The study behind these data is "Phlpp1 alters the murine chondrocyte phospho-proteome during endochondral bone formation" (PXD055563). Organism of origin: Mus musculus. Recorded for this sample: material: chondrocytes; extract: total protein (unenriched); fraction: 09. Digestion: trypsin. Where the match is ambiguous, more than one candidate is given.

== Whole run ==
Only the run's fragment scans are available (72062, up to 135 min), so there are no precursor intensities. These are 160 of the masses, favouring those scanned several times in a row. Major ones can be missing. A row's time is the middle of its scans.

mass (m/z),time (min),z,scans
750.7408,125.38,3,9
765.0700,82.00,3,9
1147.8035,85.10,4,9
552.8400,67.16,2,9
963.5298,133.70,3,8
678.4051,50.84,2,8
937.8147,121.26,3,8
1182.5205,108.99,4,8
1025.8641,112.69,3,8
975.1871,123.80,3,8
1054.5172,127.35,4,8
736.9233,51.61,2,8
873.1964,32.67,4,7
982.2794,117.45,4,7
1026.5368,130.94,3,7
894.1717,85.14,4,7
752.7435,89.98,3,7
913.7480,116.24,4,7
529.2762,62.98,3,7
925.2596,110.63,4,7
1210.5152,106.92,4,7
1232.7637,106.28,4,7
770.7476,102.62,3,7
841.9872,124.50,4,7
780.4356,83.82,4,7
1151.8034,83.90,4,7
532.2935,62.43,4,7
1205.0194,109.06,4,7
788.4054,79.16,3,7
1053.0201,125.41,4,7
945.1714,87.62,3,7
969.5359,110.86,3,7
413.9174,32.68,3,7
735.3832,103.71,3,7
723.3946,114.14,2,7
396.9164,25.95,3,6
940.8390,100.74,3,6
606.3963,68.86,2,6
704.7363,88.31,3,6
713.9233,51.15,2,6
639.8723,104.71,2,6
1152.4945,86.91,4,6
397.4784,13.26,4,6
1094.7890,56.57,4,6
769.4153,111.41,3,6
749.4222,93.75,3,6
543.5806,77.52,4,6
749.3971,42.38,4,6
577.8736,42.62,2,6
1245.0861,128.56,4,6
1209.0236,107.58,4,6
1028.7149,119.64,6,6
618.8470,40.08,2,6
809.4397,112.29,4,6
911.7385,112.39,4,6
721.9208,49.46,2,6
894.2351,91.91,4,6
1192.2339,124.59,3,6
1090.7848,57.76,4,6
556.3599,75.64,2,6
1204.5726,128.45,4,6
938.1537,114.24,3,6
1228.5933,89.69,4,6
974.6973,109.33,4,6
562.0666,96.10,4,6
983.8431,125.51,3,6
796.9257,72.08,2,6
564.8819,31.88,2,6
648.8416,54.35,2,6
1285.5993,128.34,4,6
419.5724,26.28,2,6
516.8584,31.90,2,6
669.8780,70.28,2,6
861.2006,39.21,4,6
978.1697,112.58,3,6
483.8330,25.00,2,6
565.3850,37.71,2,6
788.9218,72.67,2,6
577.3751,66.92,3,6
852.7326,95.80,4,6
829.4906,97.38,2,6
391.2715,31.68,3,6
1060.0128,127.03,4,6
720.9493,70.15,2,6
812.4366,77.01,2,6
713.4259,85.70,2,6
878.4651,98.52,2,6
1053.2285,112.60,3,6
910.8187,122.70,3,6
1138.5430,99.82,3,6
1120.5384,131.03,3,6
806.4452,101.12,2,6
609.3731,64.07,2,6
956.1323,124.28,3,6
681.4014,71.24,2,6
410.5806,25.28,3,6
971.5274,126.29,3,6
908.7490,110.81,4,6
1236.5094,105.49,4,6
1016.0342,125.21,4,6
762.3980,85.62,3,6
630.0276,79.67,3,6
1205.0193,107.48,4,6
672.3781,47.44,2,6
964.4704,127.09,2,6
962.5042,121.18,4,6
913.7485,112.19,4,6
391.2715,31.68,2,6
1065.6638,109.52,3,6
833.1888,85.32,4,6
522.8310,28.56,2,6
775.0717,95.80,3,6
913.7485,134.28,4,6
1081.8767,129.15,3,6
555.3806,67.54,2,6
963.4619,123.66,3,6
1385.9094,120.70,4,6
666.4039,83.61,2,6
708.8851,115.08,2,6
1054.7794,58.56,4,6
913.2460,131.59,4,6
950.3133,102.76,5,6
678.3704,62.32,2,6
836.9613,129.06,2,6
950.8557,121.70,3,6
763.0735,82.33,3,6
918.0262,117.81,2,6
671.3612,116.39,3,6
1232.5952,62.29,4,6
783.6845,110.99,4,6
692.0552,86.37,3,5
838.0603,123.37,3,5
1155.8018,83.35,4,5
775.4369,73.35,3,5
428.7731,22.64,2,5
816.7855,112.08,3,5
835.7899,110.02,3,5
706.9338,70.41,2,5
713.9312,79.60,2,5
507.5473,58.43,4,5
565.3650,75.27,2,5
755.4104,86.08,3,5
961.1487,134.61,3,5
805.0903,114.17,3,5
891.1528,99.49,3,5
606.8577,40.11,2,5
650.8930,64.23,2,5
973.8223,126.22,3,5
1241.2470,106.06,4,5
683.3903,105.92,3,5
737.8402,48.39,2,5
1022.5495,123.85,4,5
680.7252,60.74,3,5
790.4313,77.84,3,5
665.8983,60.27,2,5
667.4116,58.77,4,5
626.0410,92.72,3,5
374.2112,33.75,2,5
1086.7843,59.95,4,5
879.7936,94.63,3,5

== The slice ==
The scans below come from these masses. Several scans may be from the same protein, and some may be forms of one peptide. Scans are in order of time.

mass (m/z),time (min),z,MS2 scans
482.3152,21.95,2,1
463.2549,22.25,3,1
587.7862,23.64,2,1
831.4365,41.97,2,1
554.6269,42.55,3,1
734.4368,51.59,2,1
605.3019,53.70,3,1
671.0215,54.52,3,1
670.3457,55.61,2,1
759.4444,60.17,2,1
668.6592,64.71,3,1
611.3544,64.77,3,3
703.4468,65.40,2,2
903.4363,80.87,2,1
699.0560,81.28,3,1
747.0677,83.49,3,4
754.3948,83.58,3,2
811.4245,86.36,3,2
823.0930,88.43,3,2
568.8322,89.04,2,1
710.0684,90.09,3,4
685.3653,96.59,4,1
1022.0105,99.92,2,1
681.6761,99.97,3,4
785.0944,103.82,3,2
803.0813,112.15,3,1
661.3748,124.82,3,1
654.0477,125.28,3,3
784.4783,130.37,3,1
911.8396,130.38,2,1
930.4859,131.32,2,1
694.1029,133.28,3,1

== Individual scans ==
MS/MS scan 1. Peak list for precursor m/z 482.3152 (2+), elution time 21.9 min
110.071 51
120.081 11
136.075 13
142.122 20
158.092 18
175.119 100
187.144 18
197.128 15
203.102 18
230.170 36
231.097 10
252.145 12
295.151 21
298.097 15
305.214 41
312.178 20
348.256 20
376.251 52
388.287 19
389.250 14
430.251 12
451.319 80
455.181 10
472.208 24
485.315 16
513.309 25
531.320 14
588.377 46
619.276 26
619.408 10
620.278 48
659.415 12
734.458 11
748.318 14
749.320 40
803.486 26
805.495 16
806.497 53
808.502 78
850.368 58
Matched peaks: nothing assigned
Candidate: unknown

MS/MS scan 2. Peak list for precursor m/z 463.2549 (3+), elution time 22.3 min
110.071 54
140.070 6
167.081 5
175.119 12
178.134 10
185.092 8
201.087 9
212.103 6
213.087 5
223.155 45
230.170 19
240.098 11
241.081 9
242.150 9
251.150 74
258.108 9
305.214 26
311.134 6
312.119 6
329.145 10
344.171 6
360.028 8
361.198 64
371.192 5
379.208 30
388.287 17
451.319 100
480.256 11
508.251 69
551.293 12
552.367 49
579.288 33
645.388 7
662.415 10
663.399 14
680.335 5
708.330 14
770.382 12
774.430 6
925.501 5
Matched peaks: 451.32 [y1], 552.37 [y2], 251.15 [b2], 379.21 [b3], 508.25 [b4], 579.29 [b5], 708.33 [b6], 662.42 [y3-H2O], 663.40 [y3-NH3], 361.20 [b3-H2O], 223.16 [a2], 480.26 [a4], 551.29 [a5], 680.34 [a6], 201.09 [internal EA], 240.10 [internal QE-H2O], 242.15 [internal LQ], 258.11 [internal QE], 311.13 [internal QEA-H2O], 329.15 [internal QEA], 371.19 [internal LQE], 110.07 [imm(H)], 305.21 [intact tag]
Candidate: HLQEAEQTK[TMTpro]
Confidence: 0.99
Protein: Importin-9 (Ipo9, Q91YE6)

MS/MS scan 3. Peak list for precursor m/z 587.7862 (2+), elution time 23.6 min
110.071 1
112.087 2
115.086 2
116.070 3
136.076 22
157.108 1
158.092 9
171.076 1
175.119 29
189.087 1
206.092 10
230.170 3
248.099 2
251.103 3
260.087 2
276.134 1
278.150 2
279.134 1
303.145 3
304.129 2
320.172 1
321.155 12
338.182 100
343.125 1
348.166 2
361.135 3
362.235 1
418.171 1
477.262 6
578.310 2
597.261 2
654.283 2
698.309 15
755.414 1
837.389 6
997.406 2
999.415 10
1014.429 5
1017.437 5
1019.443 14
Matched peaks: 175.12 [y1], 338.18 [y2], 597.26 [y5], 698.31 [y6], 362.24 [b1], 477.26 [b2], 578.31 [b3], 837.39 [b6], 157.11 [y1-H2O], 158.09 [y1-NH3], 320.17 [y2-H2O], 321.16 [y2-NH3], 171.08 [internal TS-H2O], 189.09 [internal TS], 260.09 [internal SGD], 361.14 [internal DTSG], 112.09 [imm(R-NH3)], 136.08 [imm(Y)]
Candidate: [TMTpro]-GDTSGDYR
Confidence: 0.99
Protein: Annexin A11 (Anxa11, P97384) (or a close relative)

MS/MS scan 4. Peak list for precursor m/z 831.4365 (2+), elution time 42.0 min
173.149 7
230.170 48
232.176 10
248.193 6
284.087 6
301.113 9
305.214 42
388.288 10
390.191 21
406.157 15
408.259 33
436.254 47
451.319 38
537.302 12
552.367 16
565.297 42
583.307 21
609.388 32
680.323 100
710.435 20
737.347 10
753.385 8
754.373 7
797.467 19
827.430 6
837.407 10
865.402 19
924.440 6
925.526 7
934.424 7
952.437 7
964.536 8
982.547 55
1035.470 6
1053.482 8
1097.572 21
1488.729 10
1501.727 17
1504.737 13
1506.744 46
Matched peaks: 451.32 [y1], 552.37 [y2], 609.39 [y3], 710.44 [y4], 797.47 [y5], 925.53 [y6], 982.55 [y7], 1097.57 [y8], 436.25 [b1], 565.30 [b2], 680.32 [b3], 737.35 [b4], 865.40 [b5], 952.44 [b6], 1053.48 [b7], 964.54 [y7-H2O], 934.42 [b6-H2O], 1035.47 [b7-H2O], 408.26 [a1], 537.30 [a2], 837.41 [a5], 924.44 [a6], 301.11 [internal N[Deamidated]GQ], 305.21 [intact tag]
Candidate: [TMTpro]-MEN[Deamidated]GQSTGTK[TMTpro]
Confidence: 0.99
Protein: Poly(U)-binding-splicing factor PUF60 (Puf60, Q3UEB3)

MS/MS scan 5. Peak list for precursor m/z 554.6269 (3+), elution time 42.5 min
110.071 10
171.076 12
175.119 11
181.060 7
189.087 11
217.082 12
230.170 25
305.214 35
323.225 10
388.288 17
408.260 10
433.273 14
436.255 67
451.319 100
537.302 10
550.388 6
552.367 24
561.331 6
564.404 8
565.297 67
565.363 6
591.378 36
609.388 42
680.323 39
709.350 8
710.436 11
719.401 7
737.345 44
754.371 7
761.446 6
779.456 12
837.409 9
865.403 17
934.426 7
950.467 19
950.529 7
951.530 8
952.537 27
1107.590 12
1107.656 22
Same neutral mass as scan 4, in a different charge state. The peaks in common include that scan's b2, b3, b4, b5, y1, y2, y3 and y4.
Matched peaks: 451.32 [y1], 552.37 [y2], 609.39 [y3], 710.44 [y4], 436.26 [b1], 565.30 [b2], 680.32 [b3], 737.35 [b4], 865.40 [b5], 591.38 [y3-H2O], 779.46 [y5-H2O], 934.43 [b6-H2O], 408.26 [a1], 537.30 [a2], 709.35 [a4], 837.41 [a5], 171.08 [internal ST-H2O], 189.09 [internal ST], 305.21 [intact tag]
Candidate: [TMTpro]-MEN[Deamidated]GQSTGTK[TMTpro]
Confidence: 0.99
Protein: Poly(U)-binding-splicing factor PUF60 (Puf60, Q3UEB3)

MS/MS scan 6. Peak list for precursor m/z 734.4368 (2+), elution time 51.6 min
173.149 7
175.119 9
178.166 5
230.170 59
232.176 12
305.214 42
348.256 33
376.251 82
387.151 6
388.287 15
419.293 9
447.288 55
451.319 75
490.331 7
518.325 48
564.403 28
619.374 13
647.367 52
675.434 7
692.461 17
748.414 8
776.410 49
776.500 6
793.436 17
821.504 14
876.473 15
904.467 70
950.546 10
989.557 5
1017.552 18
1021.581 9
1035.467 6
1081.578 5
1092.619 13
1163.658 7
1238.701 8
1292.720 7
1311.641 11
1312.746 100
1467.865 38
Matched peaks: 451.32 [y1], 564.40 [y2], 692.46 [y3], 821.50 [y4], 950.55 [y5], 1021.58 [y6], 1092.62 [y7], 376.25 [b1], 447.29 [b2], 518.33 [b3], 647.37 [b4], 776.41 [b5], 904.47 [b6], 1017.55 [b7], 675.43 [y3-NH3], 348.26 [a1], 419.29 [a2], 490.33 [a3], 619.37 [a4], 748.41 [a5], 876.47 [a6], 989.56 [a7], 1467.87 [precursor], 387.15 [internal EEQ], 305.21 [intact tag]
Candidate: [TMTpro]-AAAEEQIK[TMTpro]
Confidence: 0.99
Protein: Importin-9 (Ipo9, Q91YE6)

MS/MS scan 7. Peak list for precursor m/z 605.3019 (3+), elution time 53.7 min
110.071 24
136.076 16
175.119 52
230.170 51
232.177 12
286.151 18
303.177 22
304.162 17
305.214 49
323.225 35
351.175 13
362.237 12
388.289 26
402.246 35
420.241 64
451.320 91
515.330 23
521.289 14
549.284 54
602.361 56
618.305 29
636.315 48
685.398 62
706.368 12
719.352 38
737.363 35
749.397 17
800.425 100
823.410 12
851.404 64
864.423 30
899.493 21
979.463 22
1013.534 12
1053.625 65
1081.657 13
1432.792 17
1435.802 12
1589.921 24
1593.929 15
Matched peaks: 175.12 [y1], 303.18 [y2], 402.25 [y3], 515.33 [y4], 602.36 [y5], 749.40 [y6], 864.42 [y7], 420.24 [b1], 549.28 [b2], 636.32 [b3], 737.36 [b4], 851.40 [b5], 286.15 [y2-NH3], 685.40 [y6-CH4SO], 800.43 [y7-CH4SO], 899.49 [y8-CH4SO], 1013.53 [y9-CH4SO], 618.31 [b3-H2O], 719.35 [b4-H2O], 521.29 [a2], 823.41 [a5], 305.21 [intact tag]
Candidate: [TMTpro]-DESTNVDM[Oxidation]SLVQR
Confidence: 0.99
Protein: Annexin A11 (Anxa11, P97384)

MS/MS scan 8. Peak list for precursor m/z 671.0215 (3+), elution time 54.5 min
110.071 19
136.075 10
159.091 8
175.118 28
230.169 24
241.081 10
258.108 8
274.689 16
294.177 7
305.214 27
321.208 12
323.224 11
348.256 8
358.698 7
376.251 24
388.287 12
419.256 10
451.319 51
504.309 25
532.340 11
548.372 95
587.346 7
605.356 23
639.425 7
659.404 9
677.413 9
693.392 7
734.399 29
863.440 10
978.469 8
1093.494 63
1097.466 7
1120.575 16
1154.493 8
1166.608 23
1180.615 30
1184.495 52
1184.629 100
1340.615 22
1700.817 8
Matched peaks: 451.32 [y1], 548.37 [y2], 274.69 [y2++], 677.41 [y3], 376.25 [b1], 504.31 [b2], 605.36 [b3], 734.40 [b4], 863.44 [b5], 978.47 [b6], 1093.49 [b7], 659.40 [y3-H2O], 587.35 [b3-H2O], 348.26 [a1], 258.11 [internal QE], 305.21 [intact tag]
Candidate: [TMTpro]-AQTEEDDLQEPK[TMTpro]
Confidence: 0.99
Protein: A-kinase anchor protein 12 (Akap12, Q9WTQ5)

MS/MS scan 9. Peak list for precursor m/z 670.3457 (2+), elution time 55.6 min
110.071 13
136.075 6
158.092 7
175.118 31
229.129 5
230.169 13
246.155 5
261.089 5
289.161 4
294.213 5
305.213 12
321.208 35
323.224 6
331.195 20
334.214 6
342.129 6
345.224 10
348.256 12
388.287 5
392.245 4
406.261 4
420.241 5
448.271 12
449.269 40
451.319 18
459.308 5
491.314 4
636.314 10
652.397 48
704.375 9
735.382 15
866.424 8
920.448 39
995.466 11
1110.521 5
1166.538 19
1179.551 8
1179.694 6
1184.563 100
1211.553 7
Matched peaks: 175.12 [y1], 246.16 [y2], 345.22 [y3], 704.38 [y6], 920.45 [y8], 420.24 [b1], 636.31 [b3], 735.38 [b4], 866.42 [b5], 995.47 [b6], 158.09 [y1-NH3], 229.13 [y2-NH3], 392.25 [a1], 305.21 [intact tag]
Candidate: [TMTpro]-DSEVMEVAR
Confidence: 0.99
Protein: A-kinase anchor protein 12 (Akap12, Q9WTQ5)

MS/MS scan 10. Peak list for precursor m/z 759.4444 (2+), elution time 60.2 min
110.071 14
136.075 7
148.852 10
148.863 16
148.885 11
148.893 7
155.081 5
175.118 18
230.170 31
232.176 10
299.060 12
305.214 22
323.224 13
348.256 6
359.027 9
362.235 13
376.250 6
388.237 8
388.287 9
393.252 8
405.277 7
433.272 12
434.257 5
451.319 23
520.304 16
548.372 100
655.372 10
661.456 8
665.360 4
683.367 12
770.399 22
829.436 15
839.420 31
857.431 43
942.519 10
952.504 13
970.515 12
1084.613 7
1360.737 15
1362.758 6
Matched peaks: 451.32 [y1], 548.37 [y2], 661.46 [y3], 362.24 [b1], 433.27 [b2], 520.30 [b3], 683.37 [b4], 770.40 [b5], 857.43 [b6], 970.52 [b7], 665.36 [b4-H2O], 839.42 [b6-H2O], 952.50 [b7-H2O], 405.28 [a2], 655.37 [a4], 829.44 [a6], 942.52 [a7], 136.08 [imm(Y)], 305.21 [intact tag]
Candidate: [TMTpro]-GASYSSIPK[TMTpro]
Confidence: 0.99
Protein: Filamin-C (Flnc, Q8VHX6)

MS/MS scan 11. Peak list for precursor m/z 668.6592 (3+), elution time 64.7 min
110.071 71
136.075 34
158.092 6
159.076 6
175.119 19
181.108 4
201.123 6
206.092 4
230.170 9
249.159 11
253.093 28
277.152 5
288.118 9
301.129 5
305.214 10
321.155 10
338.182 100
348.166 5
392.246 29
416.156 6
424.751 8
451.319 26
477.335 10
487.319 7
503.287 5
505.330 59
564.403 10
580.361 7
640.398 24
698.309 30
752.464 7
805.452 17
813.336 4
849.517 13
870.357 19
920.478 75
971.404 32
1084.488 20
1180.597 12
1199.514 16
Compared with scan 3, this peptide measures about 829.40 Da heavier. Shared peaks include that scan's y1, y2 and y6.
Matched peaks: 175.12 [y1], 338.18 [y2], 698.31 [y6], 813.34 [y7], 870.36 [y8], 971.40 [y9], 1084.49 [y10], 1199.51 [y11], 392.25 [b1], 505.33 [b2], 805.45 [b4], 920.48 [b5], 158.09 [y1-NH3], 321.16 [y2-NH3], 487.32 [b2-H2O], 477.34 [a2], 640.40 [a3], 159.08 [internal TG], 249.16 [internal LY-CO], 253.09 [internal HD], 277.15 [internal LY], 301.13 [internal YH], 416.16 [internal YHD], 110.07 [imm(H)], 136.08 [imm(Y)], 305.21 [intact tag]
Candidate: [TMTpro]-SLYHDITGDTSGDYR
Confidence: 0.99
Protein: Annexin A11 (Anxa11, P97384)

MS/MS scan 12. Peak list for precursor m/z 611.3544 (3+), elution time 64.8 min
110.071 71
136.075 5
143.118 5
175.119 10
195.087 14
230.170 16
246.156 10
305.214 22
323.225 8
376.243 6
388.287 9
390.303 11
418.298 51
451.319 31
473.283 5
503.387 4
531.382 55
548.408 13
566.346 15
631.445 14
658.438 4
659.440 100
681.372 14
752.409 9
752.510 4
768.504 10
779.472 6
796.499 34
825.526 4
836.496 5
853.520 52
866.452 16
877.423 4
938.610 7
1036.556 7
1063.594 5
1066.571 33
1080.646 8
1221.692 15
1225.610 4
Matched peaks: 451.32 [y1], 566.35 [y2], 681.37 [y3], 752.41 [y4], 866.45 [y5], 1036.56 [y7], 418.30 [b1], 531.38 [b2], 659.44 [b3], 796.50 [b4], 853.52 [b5], 1080.65 [b7], 779.47 [b4-NH3], 836.50 [b5-NH3], 390.30 [a1], 503.39 [a2], 631.45 [a3], 768.50 [a4], 825.53 [a5], 195.09 [internal HG], 110.07 [imm(H)], 305.21 [intact tag]
Candidate: [TMTpro]-LLQHGINADDK[TMTpro]
Confidence: 0.99
Protein: Importin-9 (Ipo9, Q91YE6)

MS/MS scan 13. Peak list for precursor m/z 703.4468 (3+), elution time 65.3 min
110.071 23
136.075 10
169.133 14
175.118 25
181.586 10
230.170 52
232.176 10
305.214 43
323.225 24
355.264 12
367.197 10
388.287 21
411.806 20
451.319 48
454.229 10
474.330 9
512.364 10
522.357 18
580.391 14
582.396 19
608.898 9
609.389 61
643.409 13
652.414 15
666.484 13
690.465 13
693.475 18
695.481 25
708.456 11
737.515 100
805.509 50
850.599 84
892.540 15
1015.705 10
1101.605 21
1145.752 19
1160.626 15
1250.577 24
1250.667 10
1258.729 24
Matched peaks: 451.32 [y1], 522.36 [y2], 609.39 [y3], 708.46 [y4], 805.51 [y5], 892.54 [y6], 1258.73 [y10], 737.52 [b1], 850.60 [b2], 474.33 [b3++], 1145.75 [b5], 608.90 [b6++], 652.41 [b7++], 643.41 [b7-H2O++], 367.20 [internal PPTA], 454.23 [internal PPTAS], 305.21 [intact tag]
Candidate: [TMTpro]-K[TMTpro]LPPTASPVSAK[TMTpro]
Confidence: 0.99
Protein: Protein deacetylase HDAC6 (Hdac6, Q9Z2V5)

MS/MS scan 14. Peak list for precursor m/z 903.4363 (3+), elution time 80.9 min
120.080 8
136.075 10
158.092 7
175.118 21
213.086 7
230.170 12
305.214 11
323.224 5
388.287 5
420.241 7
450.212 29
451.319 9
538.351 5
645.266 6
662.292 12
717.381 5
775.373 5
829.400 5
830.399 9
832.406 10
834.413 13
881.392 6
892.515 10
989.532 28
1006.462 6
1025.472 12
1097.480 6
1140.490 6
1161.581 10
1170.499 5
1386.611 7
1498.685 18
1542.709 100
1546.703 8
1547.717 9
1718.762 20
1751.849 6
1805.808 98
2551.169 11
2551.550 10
Matched peaks: 175.12 [y1], 450.21 [y4], 662.29 [y6], 775.37 [y7], 1025.47 [y9], 1718.76 [y16], 989.53 [b6], 1161.58 [b8], 158.09 [y1-NH3], 645.27 [y6-NH3], 1751.85 [b14-H2O], 136.08 [imm(Y)], 305.21 [intact tag]
Candidate: [TMTpro]-ANIRDN[Deamidated]GDGTYTVSYLPDMSGR isolated at M+1
Confidence: 0.90
Protein: Filamin-C (Flnc, Q8VHX6)

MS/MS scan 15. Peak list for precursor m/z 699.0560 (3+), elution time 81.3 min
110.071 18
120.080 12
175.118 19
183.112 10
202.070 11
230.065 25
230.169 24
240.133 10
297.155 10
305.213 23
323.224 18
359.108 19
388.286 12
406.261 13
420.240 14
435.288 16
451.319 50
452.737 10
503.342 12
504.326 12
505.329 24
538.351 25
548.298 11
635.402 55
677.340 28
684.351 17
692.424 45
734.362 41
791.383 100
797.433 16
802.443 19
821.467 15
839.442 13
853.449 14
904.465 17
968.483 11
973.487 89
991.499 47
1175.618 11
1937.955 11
Matched peaks: 451.32 [y1], 538.35 [y2], 635.40 [y3], 692.42 [y4], 821.47 [y5], 420.24 [b1], 548.30 [b3], 677.34 [b4], 734.36 [b5], 791.38 [b6], 904.47 [b7], 991.50 [b8], 1175.62 [b10], 973.49 [b8-H2O], 305.21 [intact tag]
Candidate: [TMTpro]-DAGEGGLSLAVEGPSK[TMTpro]
Confidence: 0.99
Protein: Filamin-C (Flnc, Q8VHX6)

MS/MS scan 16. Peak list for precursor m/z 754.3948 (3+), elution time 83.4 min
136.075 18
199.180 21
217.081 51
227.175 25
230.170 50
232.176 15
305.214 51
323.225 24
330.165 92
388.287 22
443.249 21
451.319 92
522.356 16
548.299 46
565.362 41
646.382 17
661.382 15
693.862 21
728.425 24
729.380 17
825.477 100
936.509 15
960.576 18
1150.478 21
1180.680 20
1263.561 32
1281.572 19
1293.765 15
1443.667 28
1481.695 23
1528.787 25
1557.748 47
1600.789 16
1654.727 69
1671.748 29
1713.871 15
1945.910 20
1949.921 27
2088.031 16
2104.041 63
Matched peaks: 451.32 [y1], 1600.79 [y12], 1713.87 [y13], 548.30 [b2], 661.38 [b3], 1481.70 [b11], 305.21 [intact tag]
Candidate: [TMTpro]-QDLPNAMNAAEITDK[TMTpro] and a sodium ion in place of a proton (+21.982 Da), position not fixed by the fragments
Confidence: 0.40
Protein: ADP-ribosylation factor 1 (Arf1, P84078) (or a close relative), if the peptide is right

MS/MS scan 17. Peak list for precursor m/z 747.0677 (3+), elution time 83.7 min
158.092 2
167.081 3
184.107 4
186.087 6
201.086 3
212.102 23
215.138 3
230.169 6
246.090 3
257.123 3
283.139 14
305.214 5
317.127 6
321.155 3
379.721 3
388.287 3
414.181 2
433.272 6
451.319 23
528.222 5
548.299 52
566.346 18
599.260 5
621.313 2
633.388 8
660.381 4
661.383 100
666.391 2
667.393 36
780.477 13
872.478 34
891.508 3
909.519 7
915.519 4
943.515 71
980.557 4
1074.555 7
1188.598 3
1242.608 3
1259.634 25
Matched peaks: 451.32 [y1], 566.35 [y2], 667.39 [y3], 780.48 [y4], 909.52 [y5], 980.56 [y6], 433.27 [b1], 548.30 [b2], 661.38 [b3], 872.48 [b5], 943.52 [b6], 1074.56 [b7], 1188.60 [b8], 1259.63 [b9], 891.51 [y5-H2O], 1242.61 [b9-NH3], 633.39 [a3], 915.52 [a6], 158.09 [internal NA-CO], 184.11 [internal PN-CO], 186.09 [internal NA], 201.09 [internal AE], 212.10 [internal PN], 215.14 [internal IT], 246.09 [internal MN], 257.12 [internal NAA], 283.14 [internal PNA], 317.13 [internal NAM], 414.18 [internal PNAM], 528.22 [internal PNAMN], 599.26 [internal PNAMNA], 305.21 [intact tag]
Candidate: [TMTpro]-QDLPNAMNAAEITDK[TMTpro]
Confidence: 0.99
Protein: ADP-ribosylation factor 1 (Arf1, P84078) (or a close relative)

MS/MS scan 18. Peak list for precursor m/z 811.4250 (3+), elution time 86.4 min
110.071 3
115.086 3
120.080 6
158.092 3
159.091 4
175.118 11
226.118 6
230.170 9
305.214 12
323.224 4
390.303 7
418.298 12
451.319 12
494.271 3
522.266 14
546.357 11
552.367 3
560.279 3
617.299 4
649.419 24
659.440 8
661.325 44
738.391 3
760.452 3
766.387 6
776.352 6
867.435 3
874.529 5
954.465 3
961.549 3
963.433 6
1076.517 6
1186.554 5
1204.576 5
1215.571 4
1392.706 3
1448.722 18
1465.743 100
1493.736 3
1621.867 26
Matched peaks: 451.32 [y1], 552.37 [y2], 649.42 [y3], 874.53 [y5], 522.27 [b2], 766.39 [b4], 867.44 [b5], 954.47 [b6], 1215.57 [b8], 760.45 [y4-NH3], 494.27 [a2], 738.39 [a4], 120.08 [imm(F)], 305.21 [intact tag]
Candidate: [TMTpro]-GC[Carbamidomethyl]PFTSFNVQDPQPTK[TMTpro] isolated at M+1
Confidence: 0.99
Protein: Prostaglandin G/H synthase 2 (Ptgs2, Q05769)

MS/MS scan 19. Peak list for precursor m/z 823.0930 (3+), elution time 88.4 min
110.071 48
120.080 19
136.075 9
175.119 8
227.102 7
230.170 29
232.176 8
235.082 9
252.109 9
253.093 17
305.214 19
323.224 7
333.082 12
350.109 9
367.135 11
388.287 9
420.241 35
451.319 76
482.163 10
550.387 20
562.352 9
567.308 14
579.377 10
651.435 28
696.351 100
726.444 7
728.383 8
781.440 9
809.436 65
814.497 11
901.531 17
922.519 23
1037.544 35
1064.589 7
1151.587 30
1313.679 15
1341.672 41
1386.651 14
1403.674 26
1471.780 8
Matched peaks: 451.32 [y1], 550.39 [y2], 651.44 [y3], 814.50 [y4], 901.53 [y5], 1064.59 [y6], 420.24 [b1], 567.31 [b2], 696.35 [b3], 809.44 [b4], 922.52 [b5], 1037.54 [b6], 1151.59 [b7], 1403.67 [b9], 1386.65 [b9-NH3], 781.44 [a4], 252.11 [internal NH], 253.09 [internal HD], 367.14 [internal DNH], 482.16 [internal DNHD], 110.07 [imm(H)], 120.08 [imm(F)], 136.08 [imm(Y)], 305.21 [intact tag]
Candidate: [TMTpro]-DFEIIDNHDYSYTVK[TMTpro]
Confidence: 0.99
Protein: Filamin-C (Flnc, Q8VHX6)

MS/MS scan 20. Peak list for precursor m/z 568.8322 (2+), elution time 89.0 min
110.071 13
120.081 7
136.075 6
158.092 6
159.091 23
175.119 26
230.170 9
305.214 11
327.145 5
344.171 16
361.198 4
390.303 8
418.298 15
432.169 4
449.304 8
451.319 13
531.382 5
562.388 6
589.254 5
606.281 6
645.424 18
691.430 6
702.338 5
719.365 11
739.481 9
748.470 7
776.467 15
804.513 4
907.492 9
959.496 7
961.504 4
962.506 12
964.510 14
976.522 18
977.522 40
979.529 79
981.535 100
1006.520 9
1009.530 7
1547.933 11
Matched peaks: 175.12 [y1], 361.20 [y2], 606.28 [y5], 719.37 [y6], 418.30 [b1], 531.38 [b2], 645.42 [b4], 776.47 [b5], 158.09 [y1-NH3], 344.17 [y2-NH3], 589.25 [y5-NH3], 702.34 [y6-NH3], 390.30 [a1], 748.47 [a5], 432.17 [internal GGMW], 159.09 [imm(W)], 305.21 [intact tag]
Candidate: [TMTpro]-IIGGMWR
Confidence: 0.99
Protein: SWI/SNF-related matrix-associated actin-dependent regulator of chromatin subfamily E member 1 (Smarce1, O54941)

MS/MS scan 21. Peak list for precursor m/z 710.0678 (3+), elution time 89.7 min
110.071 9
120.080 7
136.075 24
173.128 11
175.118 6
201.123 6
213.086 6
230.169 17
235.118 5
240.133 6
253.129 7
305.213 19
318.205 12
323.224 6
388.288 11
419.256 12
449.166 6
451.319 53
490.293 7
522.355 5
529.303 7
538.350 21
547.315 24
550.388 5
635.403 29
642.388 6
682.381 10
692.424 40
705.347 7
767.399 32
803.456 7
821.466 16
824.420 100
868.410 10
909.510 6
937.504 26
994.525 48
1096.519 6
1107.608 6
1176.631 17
Matched peaks: 451.32 [y1], 538.35 [y2], 635.40 [y3], 318.21 [y3++], 692.42 [y4], 821.47 [y5], 419.26 [b1], 490.29 [b2], 547.32 [b3], 767.40 [b5], 824.42 [b6], 937.50 [b7], 994.53 [b8], 1107.61 [b9], 803.46 [y5-H2O], 529.30 [b3-H2O], 1176.63 [b10-H2O], 909.51 [a7], 173.13 [internal LS-CO], 201.12 [internal LS], 136.08 [imm(Y)], 305.21 [intact tag]
Candidate: [TMTpro]-NAGYGGLGLSIEGPSK[TMTpro]
Confidence: 0.99
Protein: Filamin-C (Flnc, Q8VHX6)

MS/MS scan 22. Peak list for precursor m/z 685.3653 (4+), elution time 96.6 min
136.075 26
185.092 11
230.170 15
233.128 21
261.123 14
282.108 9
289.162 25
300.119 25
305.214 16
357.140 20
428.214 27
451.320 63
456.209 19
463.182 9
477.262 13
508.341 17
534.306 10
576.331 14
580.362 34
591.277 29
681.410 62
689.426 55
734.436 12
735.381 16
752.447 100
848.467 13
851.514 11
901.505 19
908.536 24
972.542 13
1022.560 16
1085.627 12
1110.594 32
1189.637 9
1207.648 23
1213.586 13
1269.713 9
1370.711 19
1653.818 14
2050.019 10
Matched peaks: 289.16 [y2], 1653.82 [y14], 2050.02 [y18], 689.43 [b3], 901.51 [b5], 972.54 [b6], 1085.63 [b7], 1269.71 [b9], 534.31 [b7-H2O++], 305.21 [intact tag]
Candidate: [TMTpro]-RLDPDAIPSPIQVIEDDRN[Deamidated]NR
Confidence: 0.45
Other candidates: [TMTpro]-RIDPDAIPSPIQVIEDDRN[Deamidated]NR, probability 0.45
Protein: SEC24 homolog C, COPII coat complex component (Sec24c, G3X972)

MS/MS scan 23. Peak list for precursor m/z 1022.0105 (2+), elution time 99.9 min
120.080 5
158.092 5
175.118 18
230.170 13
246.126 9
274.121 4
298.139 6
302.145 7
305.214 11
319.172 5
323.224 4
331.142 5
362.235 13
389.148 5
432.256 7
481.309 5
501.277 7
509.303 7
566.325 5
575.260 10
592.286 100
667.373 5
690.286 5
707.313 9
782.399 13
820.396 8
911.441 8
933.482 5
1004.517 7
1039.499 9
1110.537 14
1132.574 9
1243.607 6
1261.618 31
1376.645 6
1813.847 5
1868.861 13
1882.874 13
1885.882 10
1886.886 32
Matched peaks: 175.12 [y1], 319.17 [y3], 432.26 [y4], 592.29 [y5], 707.31 [y6], 820.40 [y7], 933.48 [y8], 1004.52 [y9], 1132.57 [y10], 1261.62 [y11], 1376.65 [y12], 362.24 [b1], 509.30 [b2], 566.33 [b3], 667.37 [b4], 782.40 [b5], 911.44 [b6], 1039.50 [b7], 1110.54 [b8], 158.09 [y1-NH3], 302.15 [y3-NH3], 575.26 [y5-NH3], 690.29 [y6-NH3], 1243.61 [y11-H2O], 481.31 [a2], 246.13 [internal C[Carbamidomethyl]L-CO], 274.12 [internal C[Carbamidomethyl]L], 331.14 [internal C[Carbamidomethyl]LG], 389.15 [internal IDC[Carbamidomethyl]], 120.08 [imm(F)], 305.21 [intact tag]
Candidate: [TMTpro]-GFGTDEQAIIDC[Carbamidomethyl]LGSR
Confidence: 0.99
Protein: Annexin A11 (Anxa11, P97384)

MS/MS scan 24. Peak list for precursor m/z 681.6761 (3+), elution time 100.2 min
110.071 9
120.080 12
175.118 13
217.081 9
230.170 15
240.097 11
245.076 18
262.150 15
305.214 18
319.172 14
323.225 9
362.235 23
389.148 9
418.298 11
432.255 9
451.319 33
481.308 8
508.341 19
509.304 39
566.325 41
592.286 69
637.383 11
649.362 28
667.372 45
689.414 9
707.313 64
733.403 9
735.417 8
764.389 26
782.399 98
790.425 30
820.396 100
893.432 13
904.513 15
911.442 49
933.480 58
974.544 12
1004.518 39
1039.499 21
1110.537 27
Same neutral mass as scan 23, at another charge and at about the same time. Recurring here: that scan's y1, y3, y4, y5, y6, y7, y8 and y9.
Matched peaks: 175.12 [y1], 262.15 [y2], 319.17 [y3], 432.26 [y4], 592.29 [y5], 707.31 [y6], 820.40 [y7], 933.48 [y8], 1004.52 [y9], 362.24 [b1], 509.30 [b2], 566.33 [b3], 667.37 [b4], 782.40 [b5], 911.44 [b6], 1039.50 [b7], 1110.54 [b8], 649.36 [b4-H2O], 764.39 [b5-H2O], 893.43 [b6-H2O], 481.31 [a2], 217.08 [internal TD], 245.08 [internal DE], 389.15 [internal IDC[Carbamidomethyl]], 120.08 [imm(F)], 305.21 [intact tag]
Candidate: [TMTpro]-GFGTDEQAIIDC[Carbamidomethyl]LGSR
Confidence: 0.99
Protein: Annexin A11 (Anxa11, P97384)

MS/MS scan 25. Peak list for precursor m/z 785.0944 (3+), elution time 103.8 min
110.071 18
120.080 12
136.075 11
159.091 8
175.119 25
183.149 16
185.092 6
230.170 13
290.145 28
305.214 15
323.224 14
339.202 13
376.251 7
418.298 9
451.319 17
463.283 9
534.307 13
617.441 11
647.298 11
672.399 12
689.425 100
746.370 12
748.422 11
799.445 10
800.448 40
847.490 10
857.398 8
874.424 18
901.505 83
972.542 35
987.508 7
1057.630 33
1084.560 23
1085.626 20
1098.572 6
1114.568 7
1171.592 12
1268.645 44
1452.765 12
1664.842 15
Matched peaks: 175.12 [y1], 290.15 [y2], 647.30 [y5], 746.37 [y6], 874.42 [y7], 987.51 [y8], 1084.56 [y9], 1171.59 [y10], 1268.65 [y11], 1452.77 [y13], 1664.84 [y15], 689.43 [b3], 901.51 [b5], 972.54 [b6], 1085.63 [b7], 857.40 [y7-NH3], 672.40 [b3-NH3], 534.31 [b7-H2O++], 1057.63 [a7], 185.09 [internal PS], 339.20 [internal PIQ], 305.21 [intact tag]
Candidate: [TMTpro]-RLDPDAIPSPIQVIEDDR
Confidence: 0.50
Other candidates: [TMTpro]-RIDPDAIPSPIQVIEDDR, probability 0.50
Protein: SEC24 homolog C, COPII coat complex component (Sec24c, G3X972)

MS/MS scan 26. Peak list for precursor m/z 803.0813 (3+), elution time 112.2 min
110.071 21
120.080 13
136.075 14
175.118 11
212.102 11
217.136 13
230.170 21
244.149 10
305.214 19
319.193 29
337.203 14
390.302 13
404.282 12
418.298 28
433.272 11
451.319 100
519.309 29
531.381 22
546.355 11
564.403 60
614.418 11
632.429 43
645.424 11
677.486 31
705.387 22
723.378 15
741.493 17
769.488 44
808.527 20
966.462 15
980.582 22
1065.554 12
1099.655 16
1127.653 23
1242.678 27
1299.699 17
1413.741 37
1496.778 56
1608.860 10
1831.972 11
Matched peaks: 175.12 [y1], 433.27 [b1], 546.36 [b2], 645.42 [b3], 1065.55 [b7], 120.08 [imm(F)], 136.08 [imm(Y)], 305.21 [intact tag]
Candidate: [TMTpro]-QLVSSMDVAETNVFFYPR
Confidence: 0.90
Protein: SEC24 homolog C, COPII coat complex component (Sec24c, G3X972)

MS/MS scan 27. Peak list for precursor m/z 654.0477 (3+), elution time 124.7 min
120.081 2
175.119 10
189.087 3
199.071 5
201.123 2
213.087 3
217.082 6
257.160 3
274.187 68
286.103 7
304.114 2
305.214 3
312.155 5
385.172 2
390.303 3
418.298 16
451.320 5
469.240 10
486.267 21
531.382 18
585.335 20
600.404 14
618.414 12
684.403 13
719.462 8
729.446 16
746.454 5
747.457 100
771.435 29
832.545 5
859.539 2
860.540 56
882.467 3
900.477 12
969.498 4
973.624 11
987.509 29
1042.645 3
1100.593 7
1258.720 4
Matched peaks: 175.12 [y1], 274.19 [y2], 486.27 [y4], 585.34 [y5], 684.40 [y6], 771.44 [y7], 900.48 [y8], 987.51 [y9], 1100.59 [y10], 418.30 [b1], 531.38 [b2], 618.41 [b3], 747.46 [b4], 860.54 [b5], 973.62 [b6], 257.16 [y2-NH3], 469.24 [y4-NH3], 882.47 [y8-H2O], 969.50 [y9-H2O], 600.40 [b3-H2O], 729.45 [b4-H2O], 1042.65 [b7-H2O], 1258.72 [b9-H2O], 390.30 [a1], 719.46 [a4], 832.55 [a5], 189.09 [internal SE-CO], 199.07 [internal SE-H2O], 201.12 [internal IS], 213.09 [internal PD], 217.08 [internal SE], 286.10 [internal SES-H2O], 304.11 [internal SES], 312.16 [internal VPD], 305.21 [intact tag]
Candidate: [TMTpro]-LISEILSESVVPDVR
Confidence: 0.99
Protein: SWI/SNF-related matrix-associated actin-dependent regulator of chromatin subfamily E member 1 (Smarce1, O54941)

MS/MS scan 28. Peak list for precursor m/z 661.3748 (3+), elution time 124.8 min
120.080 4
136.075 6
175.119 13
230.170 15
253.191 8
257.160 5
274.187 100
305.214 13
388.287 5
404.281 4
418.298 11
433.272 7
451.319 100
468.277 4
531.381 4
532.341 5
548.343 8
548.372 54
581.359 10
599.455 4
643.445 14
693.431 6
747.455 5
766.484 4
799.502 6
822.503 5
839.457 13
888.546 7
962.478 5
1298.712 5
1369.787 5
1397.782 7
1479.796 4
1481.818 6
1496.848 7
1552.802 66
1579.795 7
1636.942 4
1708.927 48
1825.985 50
Relative to scan 27, the neutral mass is about 21.98 Da heavier. Shared peaks include scan 27's b1, b2, b4, y1 and y2.
Matched peaks: 175.12 [y1], 274.19 [y2], 418.30 [b1], 531.38 [b2], 747.46 [b4], 1298.71 [b9], 1397.78 [b10], 1496.85 [b11], 1708.93 [b13], 257.16 [y2-NH3], 1369.79 [a10], 305.21 [intact tag]
Candidate: [TMTpro]-LISEILSESVVPDVR plus a sodium ion in place of a proton (+21.982 Da), site not determined
Confidence: 0.90
Protein: SWI/SNF-related matrix-associated actin-dependent regulator of chromatin subfamily E member 1 (Smarce1, O54941)

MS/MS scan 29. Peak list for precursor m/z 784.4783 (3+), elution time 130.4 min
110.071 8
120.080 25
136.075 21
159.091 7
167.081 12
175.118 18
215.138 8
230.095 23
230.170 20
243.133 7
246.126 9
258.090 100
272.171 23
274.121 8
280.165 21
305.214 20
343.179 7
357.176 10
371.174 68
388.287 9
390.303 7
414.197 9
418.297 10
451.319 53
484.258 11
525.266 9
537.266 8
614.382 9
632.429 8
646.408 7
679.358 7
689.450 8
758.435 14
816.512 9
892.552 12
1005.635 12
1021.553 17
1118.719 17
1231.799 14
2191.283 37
Matched peaks: 175.12 [y1], 892.55 [y5], 1005.64 [y6], 1118.72 [y7], 1231.80 [y8], 418.30 [b1], 632.43 [b3], 1021.55 [b6], 390.30 [a1], 305.21 [intact tag]
Candidate: [TMTpro]-LTLMEEVLLLGLK[TMTpro]DR
Confidence: 0.99
Protein: Golgi phosphoprotein 3 (Golph3, Q9CRA5)

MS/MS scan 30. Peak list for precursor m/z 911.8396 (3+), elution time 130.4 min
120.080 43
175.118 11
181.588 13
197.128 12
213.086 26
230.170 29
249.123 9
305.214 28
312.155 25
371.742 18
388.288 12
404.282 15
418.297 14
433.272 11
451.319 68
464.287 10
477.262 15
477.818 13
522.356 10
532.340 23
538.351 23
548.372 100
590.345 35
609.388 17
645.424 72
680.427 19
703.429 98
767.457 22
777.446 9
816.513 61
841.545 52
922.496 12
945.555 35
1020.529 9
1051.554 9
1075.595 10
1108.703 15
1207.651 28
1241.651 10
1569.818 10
Matched peaks: 451.32 [y1], 538.35 [y2], 609.39 [y3], 680.43 [y4], 767.46 [y5], 477.26 [b2], 590.35 [b3], 703.43 [b4], 816.51 [b5], 945.56 [b6], 1207.65 [b8], 213.09 [internal PD], 312.16 [internal PDV], 120.08 [imm(F)], 305.21 [intact tag]
Candidate: [TMTpro]-GDLLIEFDVSFPDVISAASK[TMTpro] isolated at M+2
Confidence: 0.99
Protein: DnaJ homolog subfamily B member 4 (Dnajb4, Q9D832)

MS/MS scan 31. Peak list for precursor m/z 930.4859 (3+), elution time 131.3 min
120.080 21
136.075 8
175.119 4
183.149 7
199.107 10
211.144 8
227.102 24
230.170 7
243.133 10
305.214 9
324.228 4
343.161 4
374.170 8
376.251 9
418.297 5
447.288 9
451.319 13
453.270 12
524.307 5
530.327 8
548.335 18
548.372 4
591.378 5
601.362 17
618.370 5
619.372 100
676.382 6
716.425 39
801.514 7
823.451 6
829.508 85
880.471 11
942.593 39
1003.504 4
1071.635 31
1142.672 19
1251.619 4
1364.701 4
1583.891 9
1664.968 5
Matched peaks: 175.12 [y1], 1003.50 [y9], 1251.62 [y11], 1364.70 [y12], 676.38 [b3], 823.45 [b4], 880.47 [b5], 120.08 [imm(F)], 305.21 [intact tag]
Candidate: [TMTpro]-EEIFGPVM[Oxidation]SILTFGTEAEVLER isolated at M+2
Confidence: 0.60
Other candidates: [TMTpro]-EEIFGP[Oxidation]VMSILTFGTEAEVLER isolated at M+2, probability 0.15
Protein: 4-trimethylaminobutyraldehyde dehydrogenase (Aldh9a1, Q9JLJ2), if the peptide is right

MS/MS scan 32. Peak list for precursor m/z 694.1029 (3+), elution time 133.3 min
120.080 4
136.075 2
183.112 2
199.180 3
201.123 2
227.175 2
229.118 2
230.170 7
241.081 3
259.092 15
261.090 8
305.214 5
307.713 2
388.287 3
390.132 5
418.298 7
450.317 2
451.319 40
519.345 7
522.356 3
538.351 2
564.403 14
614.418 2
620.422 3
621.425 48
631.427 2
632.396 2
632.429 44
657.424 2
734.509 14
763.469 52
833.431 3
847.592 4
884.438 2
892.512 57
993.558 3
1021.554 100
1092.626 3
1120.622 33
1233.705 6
Relative to scan 29, this peptide measures about 271.13 Da lighter. Recurring here: that scan's b1, b3 and b6. Shifted by that mass: scan 29's y5 to 621.43 (y3 here), y6 to 734.51 (y4 here), y7 to 847.59 (y5 here).
Matched peaks: 451.32 [y1], 564.40 [y2], 621.43 [y3], 734.51 [y4], 847.59 [y5], 418.30 [b1], 519.35 [b2], 632.43 [b3], 763.47 [b4], 892.51 [b5], 1021.55 [b6], 1120.62 [b7], 1233.71 [b8], 614.42 [b3-H2O], 993.56 [a6], 1092.63 [a7], 199.18 [internal LL-CO], 201.12 [internal EV-CO], 227.18 [internal LL], 229.12 [internal EV], 241.08 [internal EE-H2O], 259.09 [internal EE], 261.09 [internal ME], 390.13 [internal MEE], 305.21 [intact tag]
Candidate: [TMTpro]-LTLMEEVLLLGLK[TMTpro]
Confidence: 0.99
Protein: Golgi phosphoprotein 3 (Golph3, Q9CRA5) (or a close relative)

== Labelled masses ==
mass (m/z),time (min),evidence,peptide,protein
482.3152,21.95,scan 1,no label,-
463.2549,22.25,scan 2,HLQEAEQTK[TMTpro],Ipo9
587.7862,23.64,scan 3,[TMTpro]-GDTSGDYR,Anxa11 (or a close relative)
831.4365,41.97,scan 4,[TMTpro]-MEN[Deamidated]GQSTGTK[TMTpro],Puf60
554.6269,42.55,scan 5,[TMTpro]-MEN[Deamidated]GQSTGTK[TMTpro],Puf60
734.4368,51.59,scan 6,[TMTpro]-AAAEEQIK[TMTpro],Ipo9
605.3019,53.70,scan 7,[TMTpro]-DESTNVDM[Oxidation]SLVQR,Anxa11
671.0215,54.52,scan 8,[TMTpro]-AQTEEDDLQEPK[TMTpro],Akap12
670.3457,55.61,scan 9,[TMTpro]-DSEVMEVAR,Akap12
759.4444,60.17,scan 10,[TMTpro]-GASYSSIPK[TMTpro],Flnc
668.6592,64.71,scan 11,[TMTpro]-SLYHDITGDTSGDYR,Anxa11
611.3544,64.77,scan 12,[TMTpro]-LLQHGINADDK[TMTpro],Ipo9
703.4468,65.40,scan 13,[TMTpro]-K[TMTpro]LPPTASPVSAK[TMTpro],Hdac6
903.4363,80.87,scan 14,[TMTpro]-ANIRDN[Deamidated]GDGTYTVSYLPDMSGR isolated at M+1,Flnc
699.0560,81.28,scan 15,[TMTpro]-DAGEGGLSLAVEGPSK[TMTpro],Flnc
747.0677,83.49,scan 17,[TMTpro]-QDLPNAMNAAEITDK[TMTpro],Arf1 (or a close relative)
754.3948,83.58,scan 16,"[TMTpro]-QDLPNAMNAAEITDK[TMTpro], carrying a sodium ion in place of a proton (+21.982 Da) at an undetermined site (only a guess)","Arf1 (or a close relative), if the peptide is right"
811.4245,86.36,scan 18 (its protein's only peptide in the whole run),[TMTpro]-GC[Carbamidomethyl]PFTSFNVQDPQPTK[TMTpro] isolated at M+1,Ptgs2 (rests on one peptide)
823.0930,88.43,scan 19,[TMTpro]-DFEIIDNHDYSYTVK[TMTpro],Flnc
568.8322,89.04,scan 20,[TMTpro]-IIGGMWR,Smarce1
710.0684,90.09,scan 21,[TMTpro]-NAGYGGLGLSIEGPSK[TMTpro],Flnc
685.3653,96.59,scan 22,[TMTpro]-RLDPDAIPSPIQVIEDDRN[Deamidated]NR (I or L uncertain),Sec24c
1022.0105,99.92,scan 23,[TMTpro]-GFGTDEQAIIDC[Carbamidomethyl]LGSR,Anxa11
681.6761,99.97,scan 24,[TMTpro]-GFGTDEQAIIDC[Carbamidomethyl]LGSR,Anxa11
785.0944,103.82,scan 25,[TMTpro]-RLDPDAIPSPIQVIEDDR (I or L uncertain),Sec24c
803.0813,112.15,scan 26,[TMTpro]-QLVSSMDVAETNVFFYPR,Sec24c
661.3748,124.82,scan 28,[TMTpro]-LISEILSESVVPDVR with a sodium ion in place of a proton (+21.982 Da) (unlocalised),Smarce1
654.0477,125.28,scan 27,[TMTpro]-LISEILSESVVPDVR,Smarce1
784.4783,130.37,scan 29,[TMTpro]-LTLMEEVLLLGLK[TMTpro]DR,Golph3
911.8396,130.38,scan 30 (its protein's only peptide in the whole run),[TMTpro]-GDLLIEFDVSFPDVISAASK[TMTpro] isolated at M+2,Dnajb4 (rests on one peptide)
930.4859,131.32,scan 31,[TMTpro]-EEIFGPVM[Oxidation]SILTFGTEAEVLER isolated at M+2 (uncertain),"Aldh9a1, if the peptide is right"
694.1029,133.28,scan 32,[TMTpro]-LTLMEEVLLLGLK[TMTpro],Golph3 (or a close relative)

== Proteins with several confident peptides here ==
- Scans 2, 6 and 12: 3 peptides of Importin-9 (Ipo9, Q91YE6). These scans cover residues 41-48, 428-436 and 866-876 of its 1041 residues.
- Scans 3, 7, 11, 23 and 24: 4 peptides of Annexin A11 (Anxa11, P97384). These scans cover residues 213-228, 345-357 and 478-492 of its 503 residues. 1 of the peptides could also come from a close relative.
- Scans 8 and 9: 2 peptides of A-kinase anchor protein 12 (Akap12, Q9WTQ5). These scans cover residues 1271-1279 and 1667-1678 of its 1684 residues.
- Scans 10, 14, 15, 19 and 21: 5 peptides of Filamin-C (Flnc, Q8VHX6). These scans cover residues 918-932, 1589-1610, 1887-1902, 2069-2084 and 2623-2631 of its 2726 residues.
- Scans 20, 27 and 28: 2 peptides of SWI/SNF-related matrix-associated actin-dependent regulator of chromatin subfamily E member 1 (Smarce1, O54941). These scans cover residues 99-105 and 202-216 of its 411 residues.
- Scans 22, 25 and 26: 3 peptides of SEC24 homolog C, COPII coat complex component (Sec24c, G3X972). These scans cover residues 322-342 and 935-952 of its 1096 residues.
- Scans 29 and 32: 2 peptides of Golgi phosphoprotein 3 (Golph3, Q9CRA5). These scans cover residues 60-74 of its 298 residues. 1 of the peptides could also come from a close relative.